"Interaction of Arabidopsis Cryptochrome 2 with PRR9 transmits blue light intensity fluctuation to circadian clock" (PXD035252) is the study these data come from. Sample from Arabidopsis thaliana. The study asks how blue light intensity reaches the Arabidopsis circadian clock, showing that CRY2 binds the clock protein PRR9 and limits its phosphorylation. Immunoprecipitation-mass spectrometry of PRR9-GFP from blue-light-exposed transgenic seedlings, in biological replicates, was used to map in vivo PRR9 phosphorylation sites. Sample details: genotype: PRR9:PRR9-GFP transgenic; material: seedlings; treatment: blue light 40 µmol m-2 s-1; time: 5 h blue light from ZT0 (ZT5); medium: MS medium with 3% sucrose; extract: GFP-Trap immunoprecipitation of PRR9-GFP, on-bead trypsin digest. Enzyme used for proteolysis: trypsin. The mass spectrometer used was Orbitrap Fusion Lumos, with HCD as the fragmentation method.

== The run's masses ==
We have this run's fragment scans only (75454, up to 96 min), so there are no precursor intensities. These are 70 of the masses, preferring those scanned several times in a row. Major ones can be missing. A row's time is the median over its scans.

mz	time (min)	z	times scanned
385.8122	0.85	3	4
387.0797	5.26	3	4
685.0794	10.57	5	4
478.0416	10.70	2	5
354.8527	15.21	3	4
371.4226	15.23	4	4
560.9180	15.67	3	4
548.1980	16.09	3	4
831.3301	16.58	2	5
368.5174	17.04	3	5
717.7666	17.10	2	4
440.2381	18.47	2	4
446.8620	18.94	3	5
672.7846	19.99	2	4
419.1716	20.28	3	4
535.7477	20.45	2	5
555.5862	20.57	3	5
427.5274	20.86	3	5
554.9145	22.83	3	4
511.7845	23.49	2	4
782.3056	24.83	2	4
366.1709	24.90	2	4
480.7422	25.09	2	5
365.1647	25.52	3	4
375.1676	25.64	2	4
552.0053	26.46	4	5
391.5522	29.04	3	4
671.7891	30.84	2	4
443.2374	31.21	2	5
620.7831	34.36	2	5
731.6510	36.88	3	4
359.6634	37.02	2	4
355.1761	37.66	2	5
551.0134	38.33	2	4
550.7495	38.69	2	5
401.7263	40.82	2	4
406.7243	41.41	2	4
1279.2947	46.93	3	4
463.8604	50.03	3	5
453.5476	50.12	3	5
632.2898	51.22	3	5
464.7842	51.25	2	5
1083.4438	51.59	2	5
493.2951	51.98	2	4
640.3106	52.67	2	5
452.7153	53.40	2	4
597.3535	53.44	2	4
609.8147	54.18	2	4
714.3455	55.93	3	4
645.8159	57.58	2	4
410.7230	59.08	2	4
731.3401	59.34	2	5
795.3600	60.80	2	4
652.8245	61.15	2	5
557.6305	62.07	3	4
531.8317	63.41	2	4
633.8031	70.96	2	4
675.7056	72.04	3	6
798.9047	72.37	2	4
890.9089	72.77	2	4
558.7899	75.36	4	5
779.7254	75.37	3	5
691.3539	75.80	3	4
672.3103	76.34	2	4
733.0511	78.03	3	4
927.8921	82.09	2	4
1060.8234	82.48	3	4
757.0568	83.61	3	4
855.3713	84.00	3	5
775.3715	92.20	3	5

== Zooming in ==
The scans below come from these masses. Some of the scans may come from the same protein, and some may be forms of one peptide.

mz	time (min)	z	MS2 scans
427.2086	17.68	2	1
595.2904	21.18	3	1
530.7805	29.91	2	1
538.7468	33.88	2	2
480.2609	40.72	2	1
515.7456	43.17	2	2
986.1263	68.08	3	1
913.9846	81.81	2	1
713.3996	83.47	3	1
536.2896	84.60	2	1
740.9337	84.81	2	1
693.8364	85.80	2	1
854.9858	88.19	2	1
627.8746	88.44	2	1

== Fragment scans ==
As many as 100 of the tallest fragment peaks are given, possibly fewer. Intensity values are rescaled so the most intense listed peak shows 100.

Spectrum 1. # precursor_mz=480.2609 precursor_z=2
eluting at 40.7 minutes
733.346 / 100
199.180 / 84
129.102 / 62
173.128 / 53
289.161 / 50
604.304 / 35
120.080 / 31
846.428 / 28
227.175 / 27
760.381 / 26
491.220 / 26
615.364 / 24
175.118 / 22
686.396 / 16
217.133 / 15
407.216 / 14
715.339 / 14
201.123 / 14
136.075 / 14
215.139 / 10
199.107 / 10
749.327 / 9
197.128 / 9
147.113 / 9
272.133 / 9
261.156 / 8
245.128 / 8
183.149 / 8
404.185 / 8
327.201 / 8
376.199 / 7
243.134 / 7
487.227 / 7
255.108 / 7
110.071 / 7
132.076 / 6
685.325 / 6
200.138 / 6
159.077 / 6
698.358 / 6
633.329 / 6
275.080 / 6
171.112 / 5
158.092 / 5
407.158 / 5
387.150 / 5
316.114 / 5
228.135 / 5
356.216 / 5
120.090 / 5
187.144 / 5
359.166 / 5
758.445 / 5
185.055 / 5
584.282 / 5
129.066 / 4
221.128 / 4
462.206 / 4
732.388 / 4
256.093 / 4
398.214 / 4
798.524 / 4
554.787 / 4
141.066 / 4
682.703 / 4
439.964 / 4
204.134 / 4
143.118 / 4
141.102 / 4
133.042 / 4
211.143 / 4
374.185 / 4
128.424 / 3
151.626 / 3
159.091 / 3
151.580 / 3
Ion assignments: 158.09: y1-NH3, 173.13: int IS-CO, 175.12: y1, 199.18: a2, 201.12: int IS, 215.14: int IE-CO, 227.18: b2, 243.13: int IE, 272.13: y2-NH3, 289.16: y2, 356.22: b3, 404.19: y3, 491.22: y4, 604.30: y5, 715.34: y6-H2O, 733.35: y6, 846.43: y7
Possible peptides:
1. IIEISDNR | 99%
From: RNA-binding KH domain-containing protein RCF3 (RCF3, Q8W4B1)

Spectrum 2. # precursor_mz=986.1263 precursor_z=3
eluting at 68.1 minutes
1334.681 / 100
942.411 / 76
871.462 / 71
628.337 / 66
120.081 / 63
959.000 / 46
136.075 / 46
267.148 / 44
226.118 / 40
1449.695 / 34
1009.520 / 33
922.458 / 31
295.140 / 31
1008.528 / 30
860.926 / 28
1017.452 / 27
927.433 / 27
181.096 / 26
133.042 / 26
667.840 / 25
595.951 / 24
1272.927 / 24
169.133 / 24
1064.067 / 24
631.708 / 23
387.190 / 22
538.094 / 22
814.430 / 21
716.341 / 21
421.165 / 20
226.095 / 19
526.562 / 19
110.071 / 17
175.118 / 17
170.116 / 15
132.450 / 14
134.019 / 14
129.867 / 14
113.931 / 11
Ion assignments: 110.07: imm. H, 120.08: imm. F, 133.04: imm. C(cam), 175.12: y1, 226.12: int PQ, 267.15: a2, 295.14: b2, 628.34: y6, 667.84: y13²⁺, 716.34: y14-H2O²⁺, 814.43: y8, 860.93: y17²⁺, 871.46: y9, 959.00: y19²⁺, 1008.53: y10, 1334.68: y13, 1449.70: y14
Possible peptides:
1. FFC[+57.0215]GTDSPQPVTGIDPTQHGSVPASPTR | 90%
From: Regulatory protein NPR5 (NPR5, Q9ZVC2)

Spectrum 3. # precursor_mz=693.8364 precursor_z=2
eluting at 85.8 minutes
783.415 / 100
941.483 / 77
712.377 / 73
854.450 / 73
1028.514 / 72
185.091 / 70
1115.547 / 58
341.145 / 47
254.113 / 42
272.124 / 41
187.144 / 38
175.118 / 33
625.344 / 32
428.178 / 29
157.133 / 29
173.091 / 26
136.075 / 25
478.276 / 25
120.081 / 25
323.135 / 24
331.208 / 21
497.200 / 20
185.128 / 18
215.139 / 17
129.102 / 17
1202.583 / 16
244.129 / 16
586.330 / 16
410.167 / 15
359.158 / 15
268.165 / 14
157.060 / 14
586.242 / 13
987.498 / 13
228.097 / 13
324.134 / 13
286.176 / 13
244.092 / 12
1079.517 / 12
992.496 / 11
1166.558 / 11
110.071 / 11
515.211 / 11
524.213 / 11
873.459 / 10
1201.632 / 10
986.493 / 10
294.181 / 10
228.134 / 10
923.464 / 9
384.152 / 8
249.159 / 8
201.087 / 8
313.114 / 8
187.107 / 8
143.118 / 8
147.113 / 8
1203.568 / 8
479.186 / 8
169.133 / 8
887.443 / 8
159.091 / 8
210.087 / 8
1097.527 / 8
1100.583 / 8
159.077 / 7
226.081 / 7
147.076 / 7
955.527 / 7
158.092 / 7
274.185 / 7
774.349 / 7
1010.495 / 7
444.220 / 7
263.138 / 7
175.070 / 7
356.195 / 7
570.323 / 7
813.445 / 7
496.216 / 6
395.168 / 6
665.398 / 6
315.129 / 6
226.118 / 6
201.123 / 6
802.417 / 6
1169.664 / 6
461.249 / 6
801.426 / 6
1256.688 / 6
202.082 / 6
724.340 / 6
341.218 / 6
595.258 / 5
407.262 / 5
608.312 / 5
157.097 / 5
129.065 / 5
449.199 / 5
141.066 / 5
Ion assignments: 120.08: imm. F, 141.07: int AS-H2O, 147.08: int SS-CO, 157.06: int SS-H2O, 157.10: a2, 158.09: y1-NH3, 159.08: int AS, 175.07: int SS, 175.12: y1, 185.09: b2, 244.13: a3, 254.11: b3-H2O, 272.12: b3, 274.19: y2, 331.21: y3, 341.15: b4-H2O, 359.16: b4, 428.18: b5-H2O, 461.25: y4-NH3, 478.28: y4, 515.21: b6-H2O, 586.24: b7-H2O, 608.31: y5-NH3, 625.34: y5, 712.38: y6, 783.42: y7, 854.45: y8, 923.46: y9-H2O, 941.48: y9, 1010.50: y10-H2O, 1028.51: y10, 1097.53: y11-H2O, 1115.55: y11, 1202.58: y12
Possible peptides:
1. [+42.0106]-AASSSSAASFFGVR | 99%
From: Protein indeterminate-domain 5, chloroplastic (IDD5, Q9ZUL3)

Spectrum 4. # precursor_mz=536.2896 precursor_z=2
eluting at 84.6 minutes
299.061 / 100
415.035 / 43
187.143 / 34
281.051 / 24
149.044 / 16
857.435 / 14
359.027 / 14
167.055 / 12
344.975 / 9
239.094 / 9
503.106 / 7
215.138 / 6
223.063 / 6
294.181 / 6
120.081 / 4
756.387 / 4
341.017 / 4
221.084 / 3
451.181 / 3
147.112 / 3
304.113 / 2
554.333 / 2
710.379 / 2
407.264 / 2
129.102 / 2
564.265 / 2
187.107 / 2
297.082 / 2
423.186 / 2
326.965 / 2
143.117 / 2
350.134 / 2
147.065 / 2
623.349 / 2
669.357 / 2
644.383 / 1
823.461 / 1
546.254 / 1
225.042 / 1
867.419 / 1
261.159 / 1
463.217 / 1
Ion assignments: 120.08: imm. F, 129.10: y1-H2O, 147.11: y1, 187.14: a2, 215.14: b2, 294.18: y2, 304.11: int TSD, 350.13: int SDF, 407.26: y3, 451.18: int TSDF, 463.22: int SDFL, 554.33: y4, 669.36: y5, 756.39: y6, 857.44: y7
Possible peptides:
1. TLTSDFLFK | 99%
From: Regulatory protein NPR5 (NPR5, Q9ZVC2) (or a close relative)

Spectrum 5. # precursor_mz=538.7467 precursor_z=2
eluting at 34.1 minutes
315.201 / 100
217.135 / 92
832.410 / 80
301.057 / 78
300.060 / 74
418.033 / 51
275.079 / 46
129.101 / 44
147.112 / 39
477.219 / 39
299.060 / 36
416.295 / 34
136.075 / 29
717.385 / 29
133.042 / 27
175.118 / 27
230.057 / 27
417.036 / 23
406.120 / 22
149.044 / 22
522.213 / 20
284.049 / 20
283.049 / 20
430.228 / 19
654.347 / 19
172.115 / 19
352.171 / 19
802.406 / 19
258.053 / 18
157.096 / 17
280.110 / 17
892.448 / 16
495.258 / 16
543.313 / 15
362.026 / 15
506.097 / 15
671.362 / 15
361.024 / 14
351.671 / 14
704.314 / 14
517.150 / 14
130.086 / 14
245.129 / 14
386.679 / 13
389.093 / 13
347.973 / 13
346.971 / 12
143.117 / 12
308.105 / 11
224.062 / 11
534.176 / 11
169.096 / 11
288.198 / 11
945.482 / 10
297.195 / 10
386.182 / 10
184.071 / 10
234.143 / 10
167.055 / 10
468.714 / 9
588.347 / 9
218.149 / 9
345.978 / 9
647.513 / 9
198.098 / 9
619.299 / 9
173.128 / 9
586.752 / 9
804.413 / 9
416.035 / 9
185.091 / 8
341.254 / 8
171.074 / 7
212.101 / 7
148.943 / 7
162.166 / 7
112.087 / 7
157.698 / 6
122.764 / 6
Ion assignments: 129.10: y1-H2O, 130.09: y1-NH3, 133.04: a1, 147.11: y1, 218.15: y2, 258.05: b2-NH3, 275.08: b2, 315.20: y3, 389.09: b3-NH3, 406.12: b3, 430.23: y4, 517.15: b4-NH3, 534.18: b4, 543.31: y5, 654.35: y6-NH3, 671.36: y6, 802.41: y7
Possible peptides:
1. C[+57.0215]NMQIDPAK | 99%
From: Mitochondrial phosphate carrier protein 3, mitochondrial (MPT3, Q9FMU6)

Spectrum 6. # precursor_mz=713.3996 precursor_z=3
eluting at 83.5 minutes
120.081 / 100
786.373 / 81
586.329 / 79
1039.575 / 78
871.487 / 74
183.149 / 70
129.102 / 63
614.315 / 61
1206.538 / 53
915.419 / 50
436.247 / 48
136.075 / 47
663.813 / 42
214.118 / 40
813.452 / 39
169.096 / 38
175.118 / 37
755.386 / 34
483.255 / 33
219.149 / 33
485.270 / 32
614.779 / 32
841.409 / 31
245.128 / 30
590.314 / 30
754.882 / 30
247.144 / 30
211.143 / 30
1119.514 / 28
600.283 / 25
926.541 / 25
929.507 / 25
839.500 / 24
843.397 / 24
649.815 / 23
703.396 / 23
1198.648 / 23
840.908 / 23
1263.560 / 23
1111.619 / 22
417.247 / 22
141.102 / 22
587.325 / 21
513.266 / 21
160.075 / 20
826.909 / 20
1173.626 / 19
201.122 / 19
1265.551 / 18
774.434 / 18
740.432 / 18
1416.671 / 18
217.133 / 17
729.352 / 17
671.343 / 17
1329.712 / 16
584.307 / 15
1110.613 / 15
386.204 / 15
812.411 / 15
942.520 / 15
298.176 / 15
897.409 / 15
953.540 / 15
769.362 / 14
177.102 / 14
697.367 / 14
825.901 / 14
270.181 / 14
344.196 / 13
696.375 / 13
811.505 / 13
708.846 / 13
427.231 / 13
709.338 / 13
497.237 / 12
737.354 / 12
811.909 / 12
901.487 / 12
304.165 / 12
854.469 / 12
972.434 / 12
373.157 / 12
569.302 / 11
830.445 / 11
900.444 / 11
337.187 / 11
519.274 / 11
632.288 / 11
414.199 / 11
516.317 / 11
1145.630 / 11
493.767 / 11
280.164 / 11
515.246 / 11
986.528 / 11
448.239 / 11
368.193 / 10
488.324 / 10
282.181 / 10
Ion assignments: 120.08: imm. F, 129.10: y1-H2O, 201.12: y2-NH3, 214.12: int GGV, 219.15: a2, 247.14: b2, 270.18: int VGL, 282.18: int PAI, 304.17: int FVG, 337.19: int APAP, 414.20: int PTTGG, 417.25: int FVGL, 436.25: y9²⁺, 448.24: y4, 488.32: a5, 513.27: int PTTGGV, 516.32: b5, 519.27: y5, 590.31: y6, 703.40: y7, 774.43: y8, 854.47: b9-H2O, 871.49: y9, 929.51: b10, 942.52: y10, 1039.58: y11, 1110.61: y12
Possible peptides:
1. VFVGLPTTGGVAPAPAIAATEAK | 99%
From: Mitochondrial phosphate carrier protein 3, mitochondrial (MPT3, Q9FMU6)

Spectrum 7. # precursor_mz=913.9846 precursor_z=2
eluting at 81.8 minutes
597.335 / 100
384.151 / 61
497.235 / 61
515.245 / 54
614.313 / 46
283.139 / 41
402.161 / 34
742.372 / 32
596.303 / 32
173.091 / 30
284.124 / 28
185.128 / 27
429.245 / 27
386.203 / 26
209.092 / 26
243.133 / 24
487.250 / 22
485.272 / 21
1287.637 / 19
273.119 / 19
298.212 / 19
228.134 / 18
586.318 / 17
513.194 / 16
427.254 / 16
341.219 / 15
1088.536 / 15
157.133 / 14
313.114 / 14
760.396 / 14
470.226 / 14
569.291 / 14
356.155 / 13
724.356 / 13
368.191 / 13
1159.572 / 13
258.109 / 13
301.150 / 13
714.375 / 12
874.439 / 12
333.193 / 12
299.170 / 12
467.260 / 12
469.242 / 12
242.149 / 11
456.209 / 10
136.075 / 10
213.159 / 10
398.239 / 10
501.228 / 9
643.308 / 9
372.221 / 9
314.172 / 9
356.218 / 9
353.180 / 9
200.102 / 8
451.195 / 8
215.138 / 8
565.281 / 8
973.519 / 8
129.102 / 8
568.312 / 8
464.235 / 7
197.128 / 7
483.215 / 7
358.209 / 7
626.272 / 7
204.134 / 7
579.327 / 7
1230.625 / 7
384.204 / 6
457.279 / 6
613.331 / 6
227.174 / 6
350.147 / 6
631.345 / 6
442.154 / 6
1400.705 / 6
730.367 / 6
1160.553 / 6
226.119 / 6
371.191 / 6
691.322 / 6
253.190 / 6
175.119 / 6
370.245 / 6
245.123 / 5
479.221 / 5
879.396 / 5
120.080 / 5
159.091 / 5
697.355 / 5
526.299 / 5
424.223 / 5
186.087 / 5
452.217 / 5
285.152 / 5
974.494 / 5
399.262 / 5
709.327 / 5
Ion assignments: 129.10: y1-H2O, 136.08: imm. Y, 157.13: a2, 185.13: b2, 200.10: int GAA, 204.13: y2, 226.12: int PAG, 242.15: int LGA, 258.11: int AAD, 283.14: int GPAG, 298.21: b3, 356.22: int LLE, 371.19: int ELGA, 372.22: y4, 399.26: a4, 427.25: b4, 429.25: y5, 597.34: y7, 760.40: y8, 874.44: y9, 1088.54: y11, 1159.57: y12, 1230.63: b12, 1287.64: y14, 1400.71: y15
Possible peptides:
1. ALLELGAADVNYPAGPAGK | 99%
From: Regulatory protein NPR5 (NPR5, Q9ZVC2)

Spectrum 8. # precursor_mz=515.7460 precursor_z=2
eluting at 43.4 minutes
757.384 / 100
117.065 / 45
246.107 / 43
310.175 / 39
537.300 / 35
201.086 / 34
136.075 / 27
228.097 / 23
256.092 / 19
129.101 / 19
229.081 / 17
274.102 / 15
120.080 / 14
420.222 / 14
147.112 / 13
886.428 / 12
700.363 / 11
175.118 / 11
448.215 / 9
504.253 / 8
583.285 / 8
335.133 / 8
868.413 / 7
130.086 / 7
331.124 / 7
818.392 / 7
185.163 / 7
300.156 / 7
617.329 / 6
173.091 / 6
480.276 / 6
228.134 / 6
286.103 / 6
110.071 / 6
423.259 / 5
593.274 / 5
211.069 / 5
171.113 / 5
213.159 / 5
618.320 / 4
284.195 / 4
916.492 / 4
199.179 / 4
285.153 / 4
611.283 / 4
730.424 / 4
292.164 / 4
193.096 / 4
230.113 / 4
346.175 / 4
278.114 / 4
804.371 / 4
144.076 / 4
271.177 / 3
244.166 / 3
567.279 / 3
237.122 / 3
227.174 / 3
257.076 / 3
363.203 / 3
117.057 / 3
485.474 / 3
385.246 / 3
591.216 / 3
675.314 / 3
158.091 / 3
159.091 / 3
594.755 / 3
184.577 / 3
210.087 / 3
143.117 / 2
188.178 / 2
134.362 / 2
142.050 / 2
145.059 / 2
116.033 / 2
Ion assignments: 117.07: a1, 129.10: y1-H2O, 130.09: y1-NH3, 136.08: imm. Y, 143.12: int GL-CO, 145.06: b1, 147.11: y1, 171.11: int GL, 228.13: int GGL, 246.11: a2, 256.09: b2-H2O, 274.10: b2, 278.11: int GYG, 292.16: y2-H2O, 310.18: y2, 331.12: b3, 335.13: int GYGG, 423.26: y3, 480.28: y4, 537.30: y5, 700.36: y6, 757.38: y7, 868.41: y8-H2O, 886.43: y8
Possible peptides:
1. [+57.0215]-SEGYGGLYK | 85%
From: Mitochondrial phosphate carrier protein 3, mitochondrial (MPT3, Q9FMU6)

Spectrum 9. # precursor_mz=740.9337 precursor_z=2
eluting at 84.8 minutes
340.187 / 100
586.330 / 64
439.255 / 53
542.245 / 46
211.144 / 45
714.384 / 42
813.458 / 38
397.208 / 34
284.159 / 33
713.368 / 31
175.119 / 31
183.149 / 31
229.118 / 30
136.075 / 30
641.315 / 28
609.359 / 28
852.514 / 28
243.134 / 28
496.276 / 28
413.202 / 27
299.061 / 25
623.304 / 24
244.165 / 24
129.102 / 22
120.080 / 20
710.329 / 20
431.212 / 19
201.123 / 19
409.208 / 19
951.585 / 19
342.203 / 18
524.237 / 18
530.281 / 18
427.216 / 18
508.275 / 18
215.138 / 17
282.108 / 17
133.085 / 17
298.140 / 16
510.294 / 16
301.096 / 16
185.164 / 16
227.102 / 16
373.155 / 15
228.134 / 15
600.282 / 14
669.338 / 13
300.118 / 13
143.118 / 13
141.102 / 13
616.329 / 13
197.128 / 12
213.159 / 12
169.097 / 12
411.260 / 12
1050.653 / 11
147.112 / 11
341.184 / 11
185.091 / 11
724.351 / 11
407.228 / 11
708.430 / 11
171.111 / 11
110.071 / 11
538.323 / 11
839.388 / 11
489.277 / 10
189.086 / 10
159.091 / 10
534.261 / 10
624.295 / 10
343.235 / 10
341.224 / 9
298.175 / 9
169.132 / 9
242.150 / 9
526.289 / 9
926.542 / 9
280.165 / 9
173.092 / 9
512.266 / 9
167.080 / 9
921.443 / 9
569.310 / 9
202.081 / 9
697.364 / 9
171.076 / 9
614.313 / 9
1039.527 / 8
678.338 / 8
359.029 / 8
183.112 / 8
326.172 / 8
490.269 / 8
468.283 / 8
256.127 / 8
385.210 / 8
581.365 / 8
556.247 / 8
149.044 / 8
Ion assignments: 129.10: y1-H2O, 147.11: y1, 171.08: b2-H2O, 189.09: b2, 244.17: y2, 284.16: b3-H2O, 343.24: y3, 413.20: b4-H2O, 431.21: b4, 512.27: b5-H2O, 530.28: b5, 852.51: y8, 951.59: y9, 1050.65: y10
Possible peptides:
1. STLEVVLPEAVVPK | 90%
From: RNA-binding KH domain-containing protein RCF3 (RCF3, Q8W4B1)

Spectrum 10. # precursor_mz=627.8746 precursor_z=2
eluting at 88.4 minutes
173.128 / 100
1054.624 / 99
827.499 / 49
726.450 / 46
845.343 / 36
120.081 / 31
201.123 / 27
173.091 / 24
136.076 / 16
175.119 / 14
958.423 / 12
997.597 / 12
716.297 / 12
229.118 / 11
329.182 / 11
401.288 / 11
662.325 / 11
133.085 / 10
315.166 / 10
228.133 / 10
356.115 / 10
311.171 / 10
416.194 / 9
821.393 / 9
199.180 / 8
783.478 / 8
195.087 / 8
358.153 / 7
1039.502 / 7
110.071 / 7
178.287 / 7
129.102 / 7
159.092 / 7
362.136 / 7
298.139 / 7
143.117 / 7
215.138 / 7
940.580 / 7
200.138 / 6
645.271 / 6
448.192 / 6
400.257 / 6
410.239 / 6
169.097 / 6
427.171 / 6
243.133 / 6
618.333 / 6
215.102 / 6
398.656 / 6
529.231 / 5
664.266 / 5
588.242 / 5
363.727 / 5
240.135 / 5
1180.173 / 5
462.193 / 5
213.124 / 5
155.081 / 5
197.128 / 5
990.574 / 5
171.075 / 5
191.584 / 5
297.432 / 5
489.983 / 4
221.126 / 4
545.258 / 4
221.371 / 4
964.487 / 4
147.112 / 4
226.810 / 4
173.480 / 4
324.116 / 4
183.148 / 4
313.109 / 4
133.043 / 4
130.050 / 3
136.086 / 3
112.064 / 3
Ion assignments: 173.13: a2, 175.12: y1, 197.13: int IT-H2O, 201.12: b2, 215.14: int IT, 228.13: int GGI, 229.12: int LD, 240.14: b3-H2O, 315.17: b4, 329.18: int GGIT, 363.73: y6²⁺, 401.29: y3, 410.24: b5-H2O, 726.45: y6, 827.50: y7, 940.58: y8, 997.60: y9, 1054.62: y10
Possible peptides:
1. TVGGITPLDILR | 99%
From: Regulatory protein NPR5 (NPR5, Q9ZVC2)

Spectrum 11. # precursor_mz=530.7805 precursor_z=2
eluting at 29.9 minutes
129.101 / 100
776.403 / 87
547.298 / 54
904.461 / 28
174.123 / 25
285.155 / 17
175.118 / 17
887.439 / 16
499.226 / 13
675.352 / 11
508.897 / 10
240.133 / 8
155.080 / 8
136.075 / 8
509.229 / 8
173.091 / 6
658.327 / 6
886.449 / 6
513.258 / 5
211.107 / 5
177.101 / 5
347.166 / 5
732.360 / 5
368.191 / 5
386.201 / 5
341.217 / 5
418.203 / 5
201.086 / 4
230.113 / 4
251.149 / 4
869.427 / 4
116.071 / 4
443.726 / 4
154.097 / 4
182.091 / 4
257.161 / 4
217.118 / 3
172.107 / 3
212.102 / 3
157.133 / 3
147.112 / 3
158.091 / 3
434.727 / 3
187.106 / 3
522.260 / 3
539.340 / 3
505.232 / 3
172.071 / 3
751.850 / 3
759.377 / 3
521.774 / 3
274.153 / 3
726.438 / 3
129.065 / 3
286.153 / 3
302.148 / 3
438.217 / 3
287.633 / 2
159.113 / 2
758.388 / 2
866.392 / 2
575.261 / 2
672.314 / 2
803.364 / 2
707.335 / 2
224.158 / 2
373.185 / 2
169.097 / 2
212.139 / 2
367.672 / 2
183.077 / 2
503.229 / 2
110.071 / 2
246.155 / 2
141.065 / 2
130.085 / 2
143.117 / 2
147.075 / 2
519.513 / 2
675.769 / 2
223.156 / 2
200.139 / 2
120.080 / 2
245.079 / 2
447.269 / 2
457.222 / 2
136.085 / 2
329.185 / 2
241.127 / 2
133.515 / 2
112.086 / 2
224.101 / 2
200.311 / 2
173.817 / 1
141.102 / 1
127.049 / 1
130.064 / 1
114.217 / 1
Ion assignments: 112.09: imm. R-NH3, 120.08: imm. F, 129.10: a1, 155.08: int PG, 158.09: y1-NH3, 175.12: y1, 212.10: int QT-H2O, 230.11: int QT, 246.16: y2, 257.16: a2, 274.15: y5²⁺, 285.16: b2, 302.15: int PGF, 368.19: b3-H2O, 373.19: int PGFA, 386.20: b3, 443.73: y8-H2O²⁺, 521.77: precursor-H2O²⁺, 522.26: precursor-NH3²⁺, 547.30: y5, 658.33: y6-NH3, 675.35: y6, 758.39: y7-H2O, 759.38: y7-NH3, 776.40: y7, 887.44: y8-NH3, 904.46: y8
Possible peptides:
1. [+57.0215]-VQTQPGFAR | 85%
From: Mitochondrial phosphate carrier protein 3, mitochondrial (MPT3, Q9FMU6) (or a close relative)

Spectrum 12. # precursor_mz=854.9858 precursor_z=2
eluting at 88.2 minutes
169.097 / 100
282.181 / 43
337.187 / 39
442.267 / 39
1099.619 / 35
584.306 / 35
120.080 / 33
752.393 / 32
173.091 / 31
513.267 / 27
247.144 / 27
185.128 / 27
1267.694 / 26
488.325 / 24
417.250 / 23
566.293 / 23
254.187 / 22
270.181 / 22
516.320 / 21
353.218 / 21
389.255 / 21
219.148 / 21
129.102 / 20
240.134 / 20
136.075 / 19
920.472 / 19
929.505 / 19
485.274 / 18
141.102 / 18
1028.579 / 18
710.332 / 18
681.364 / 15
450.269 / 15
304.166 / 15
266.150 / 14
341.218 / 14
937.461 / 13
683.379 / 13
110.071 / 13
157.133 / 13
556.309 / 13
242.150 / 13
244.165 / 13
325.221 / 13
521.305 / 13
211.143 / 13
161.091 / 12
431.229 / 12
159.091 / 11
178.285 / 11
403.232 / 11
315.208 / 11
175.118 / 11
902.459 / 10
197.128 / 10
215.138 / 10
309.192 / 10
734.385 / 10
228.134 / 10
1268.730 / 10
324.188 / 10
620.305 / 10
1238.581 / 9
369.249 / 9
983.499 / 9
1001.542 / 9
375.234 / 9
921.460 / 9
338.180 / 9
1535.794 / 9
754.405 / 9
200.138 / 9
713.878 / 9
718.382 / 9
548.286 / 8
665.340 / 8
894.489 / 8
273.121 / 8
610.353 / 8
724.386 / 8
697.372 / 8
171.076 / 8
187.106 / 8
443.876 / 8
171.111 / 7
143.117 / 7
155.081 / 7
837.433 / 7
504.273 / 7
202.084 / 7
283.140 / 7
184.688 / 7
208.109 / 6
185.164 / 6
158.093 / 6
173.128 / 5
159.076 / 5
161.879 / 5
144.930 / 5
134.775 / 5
Compared with scan 6, the neutral mass is about 429.22 Da lighter. Recurring here: scan 6's b2, b5 and b10. Shifted by that mass: that scan's y6 to 161.09 (y2 here), y9 to 442.27 (y5 here), y11 to 610.35 (y7 here).
Ion assignments: 120.08: imm. F, 161.09: y2, 219.15: a2, 247.14: b2, 403.23: b4, 442.27: y5, 488.33: a5, 516.32: b5, 610.35: y7, 894.49: y11, 929.51: b10, 1028.58: b11, 1099.62: b12, 1267.69: b14
Possible peptides:
1. VFVGLPTTGGVAPAPAIAA | 99%
From: Mitochondrial phosphate carrier protein 3, mitochondrial (MPT3, Q9FMU6)

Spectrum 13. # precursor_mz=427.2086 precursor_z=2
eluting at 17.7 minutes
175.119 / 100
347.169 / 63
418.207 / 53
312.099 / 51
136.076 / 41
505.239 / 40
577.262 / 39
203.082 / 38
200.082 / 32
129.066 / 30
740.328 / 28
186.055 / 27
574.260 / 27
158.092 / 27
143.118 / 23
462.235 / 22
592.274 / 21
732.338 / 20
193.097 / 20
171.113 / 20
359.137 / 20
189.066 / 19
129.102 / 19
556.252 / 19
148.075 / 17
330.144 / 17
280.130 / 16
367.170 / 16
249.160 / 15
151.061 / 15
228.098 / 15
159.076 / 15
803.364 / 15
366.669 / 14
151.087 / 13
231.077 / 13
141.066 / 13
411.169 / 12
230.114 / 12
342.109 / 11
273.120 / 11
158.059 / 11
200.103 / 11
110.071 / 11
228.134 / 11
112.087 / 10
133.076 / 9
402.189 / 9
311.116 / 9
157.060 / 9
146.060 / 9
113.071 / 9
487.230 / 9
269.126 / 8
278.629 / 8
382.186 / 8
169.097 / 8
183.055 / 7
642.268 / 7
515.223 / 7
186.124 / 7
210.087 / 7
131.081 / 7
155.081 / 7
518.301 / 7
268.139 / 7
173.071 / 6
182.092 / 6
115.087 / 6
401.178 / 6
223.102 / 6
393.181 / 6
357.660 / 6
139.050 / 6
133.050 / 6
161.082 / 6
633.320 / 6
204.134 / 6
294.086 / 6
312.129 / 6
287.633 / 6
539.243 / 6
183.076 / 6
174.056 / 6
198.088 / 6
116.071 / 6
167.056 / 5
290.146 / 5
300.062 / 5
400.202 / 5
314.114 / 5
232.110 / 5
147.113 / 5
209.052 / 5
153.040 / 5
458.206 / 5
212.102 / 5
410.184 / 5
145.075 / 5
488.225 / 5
Ion assignments: none
Possible peptides: unidentified

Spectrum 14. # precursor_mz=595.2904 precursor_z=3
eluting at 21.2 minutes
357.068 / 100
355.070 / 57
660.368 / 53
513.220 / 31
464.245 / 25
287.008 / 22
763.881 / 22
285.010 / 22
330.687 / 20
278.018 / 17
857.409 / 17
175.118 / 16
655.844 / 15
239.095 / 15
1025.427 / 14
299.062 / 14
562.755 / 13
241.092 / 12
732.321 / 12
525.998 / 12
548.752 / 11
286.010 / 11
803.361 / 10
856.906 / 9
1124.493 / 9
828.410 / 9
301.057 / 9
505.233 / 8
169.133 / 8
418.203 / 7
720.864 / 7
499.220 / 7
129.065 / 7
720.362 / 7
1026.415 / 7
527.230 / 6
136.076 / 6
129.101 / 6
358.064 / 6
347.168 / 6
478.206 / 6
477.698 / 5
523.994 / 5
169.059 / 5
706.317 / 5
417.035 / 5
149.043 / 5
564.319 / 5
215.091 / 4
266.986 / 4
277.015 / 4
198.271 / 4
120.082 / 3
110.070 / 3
Ion assignments: 110.07: imm. H, 129.07: b2, 175.12: y1, 330.69: y6²⁺, 464.25: y4, 513.22: b9²⁺, 562.76: b10²⁺, 655.84: y11²⁺, 660.37: y6, 720.36: y12²⁺, 720.86: y12²⁺ iso1, 763.88: y13²⁺, 828.41: y14²⁺, 856.91: y15²⁺, 857.41: y15²⁺ iso1, 1025.43: b9, 1124.49: b10
Possible peptides:
1. AGESEHREEVPVTTSR | 99%
From: RNA-binding KH domain-containing protein RCF3 (RCF3, Q8W4B1)

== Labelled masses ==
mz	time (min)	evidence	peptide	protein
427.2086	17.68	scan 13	unknown	-
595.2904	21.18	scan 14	AGESEHREEVPVTTSR	RCF3
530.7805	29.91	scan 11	[+57.0215]-VQTQPGFAR	MPT3 (or a close relative)
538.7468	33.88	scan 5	C[+57.0215]NMQIDPAK	MPT3
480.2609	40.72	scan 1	IIEISDNR	RCF3
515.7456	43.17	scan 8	[+57.0215]-SEGYGGLYK	MPT3
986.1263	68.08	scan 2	FFC[+57.0215]GTDSPQPVTGIDPTQHGSVPASPTR	NPR5
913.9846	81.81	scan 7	ALLELGAADVNYPAGPAGK	NPR5
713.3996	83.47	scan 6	VFVGLPTTGGVAPAPAIAATEAK	MPT3
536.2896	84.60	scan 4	TLTSDFLFK	NPR5 (or a close relative)
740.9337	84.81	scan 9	STLEVVLPEAVVPK	RCF3
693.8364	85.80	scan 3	[+42.0106]-AASSSSAASFFGVR	IDD5
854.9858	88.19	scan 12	VFVGLPTTGGVAPAPAIAA	MPT3
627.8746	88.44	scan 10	TVGGITPLDILR	NPR5

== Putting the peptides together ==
- Scans 1, 9 and 14: 3 peptides of RNA-binding KH domain-containing protein RCF3 (RCF3, Q8W4B1). These scans cover residues 114-121, 553-568 and 577-590 of its 652 residues.
- Scans 2, 4, 7 and 10: 4 peptides of Regulatory protein NPR5 (NPR5, Q9ZVC2). These scans cover residues 54-81, 302-320 and 349-369 of its 491 residues. 1 of the peptides could also come from a close relative.
- Scans 5, 6, 8, 11 and 12: 5 peptides of Mitochondrial phosphate carrier protein 3, mitochondrial (MPT3, Q9FMU6). These scans cover residues 104-112, 203-211, 223-231 and 352-374 of its 375 residues. 1 of the peptides could also come from a close relative.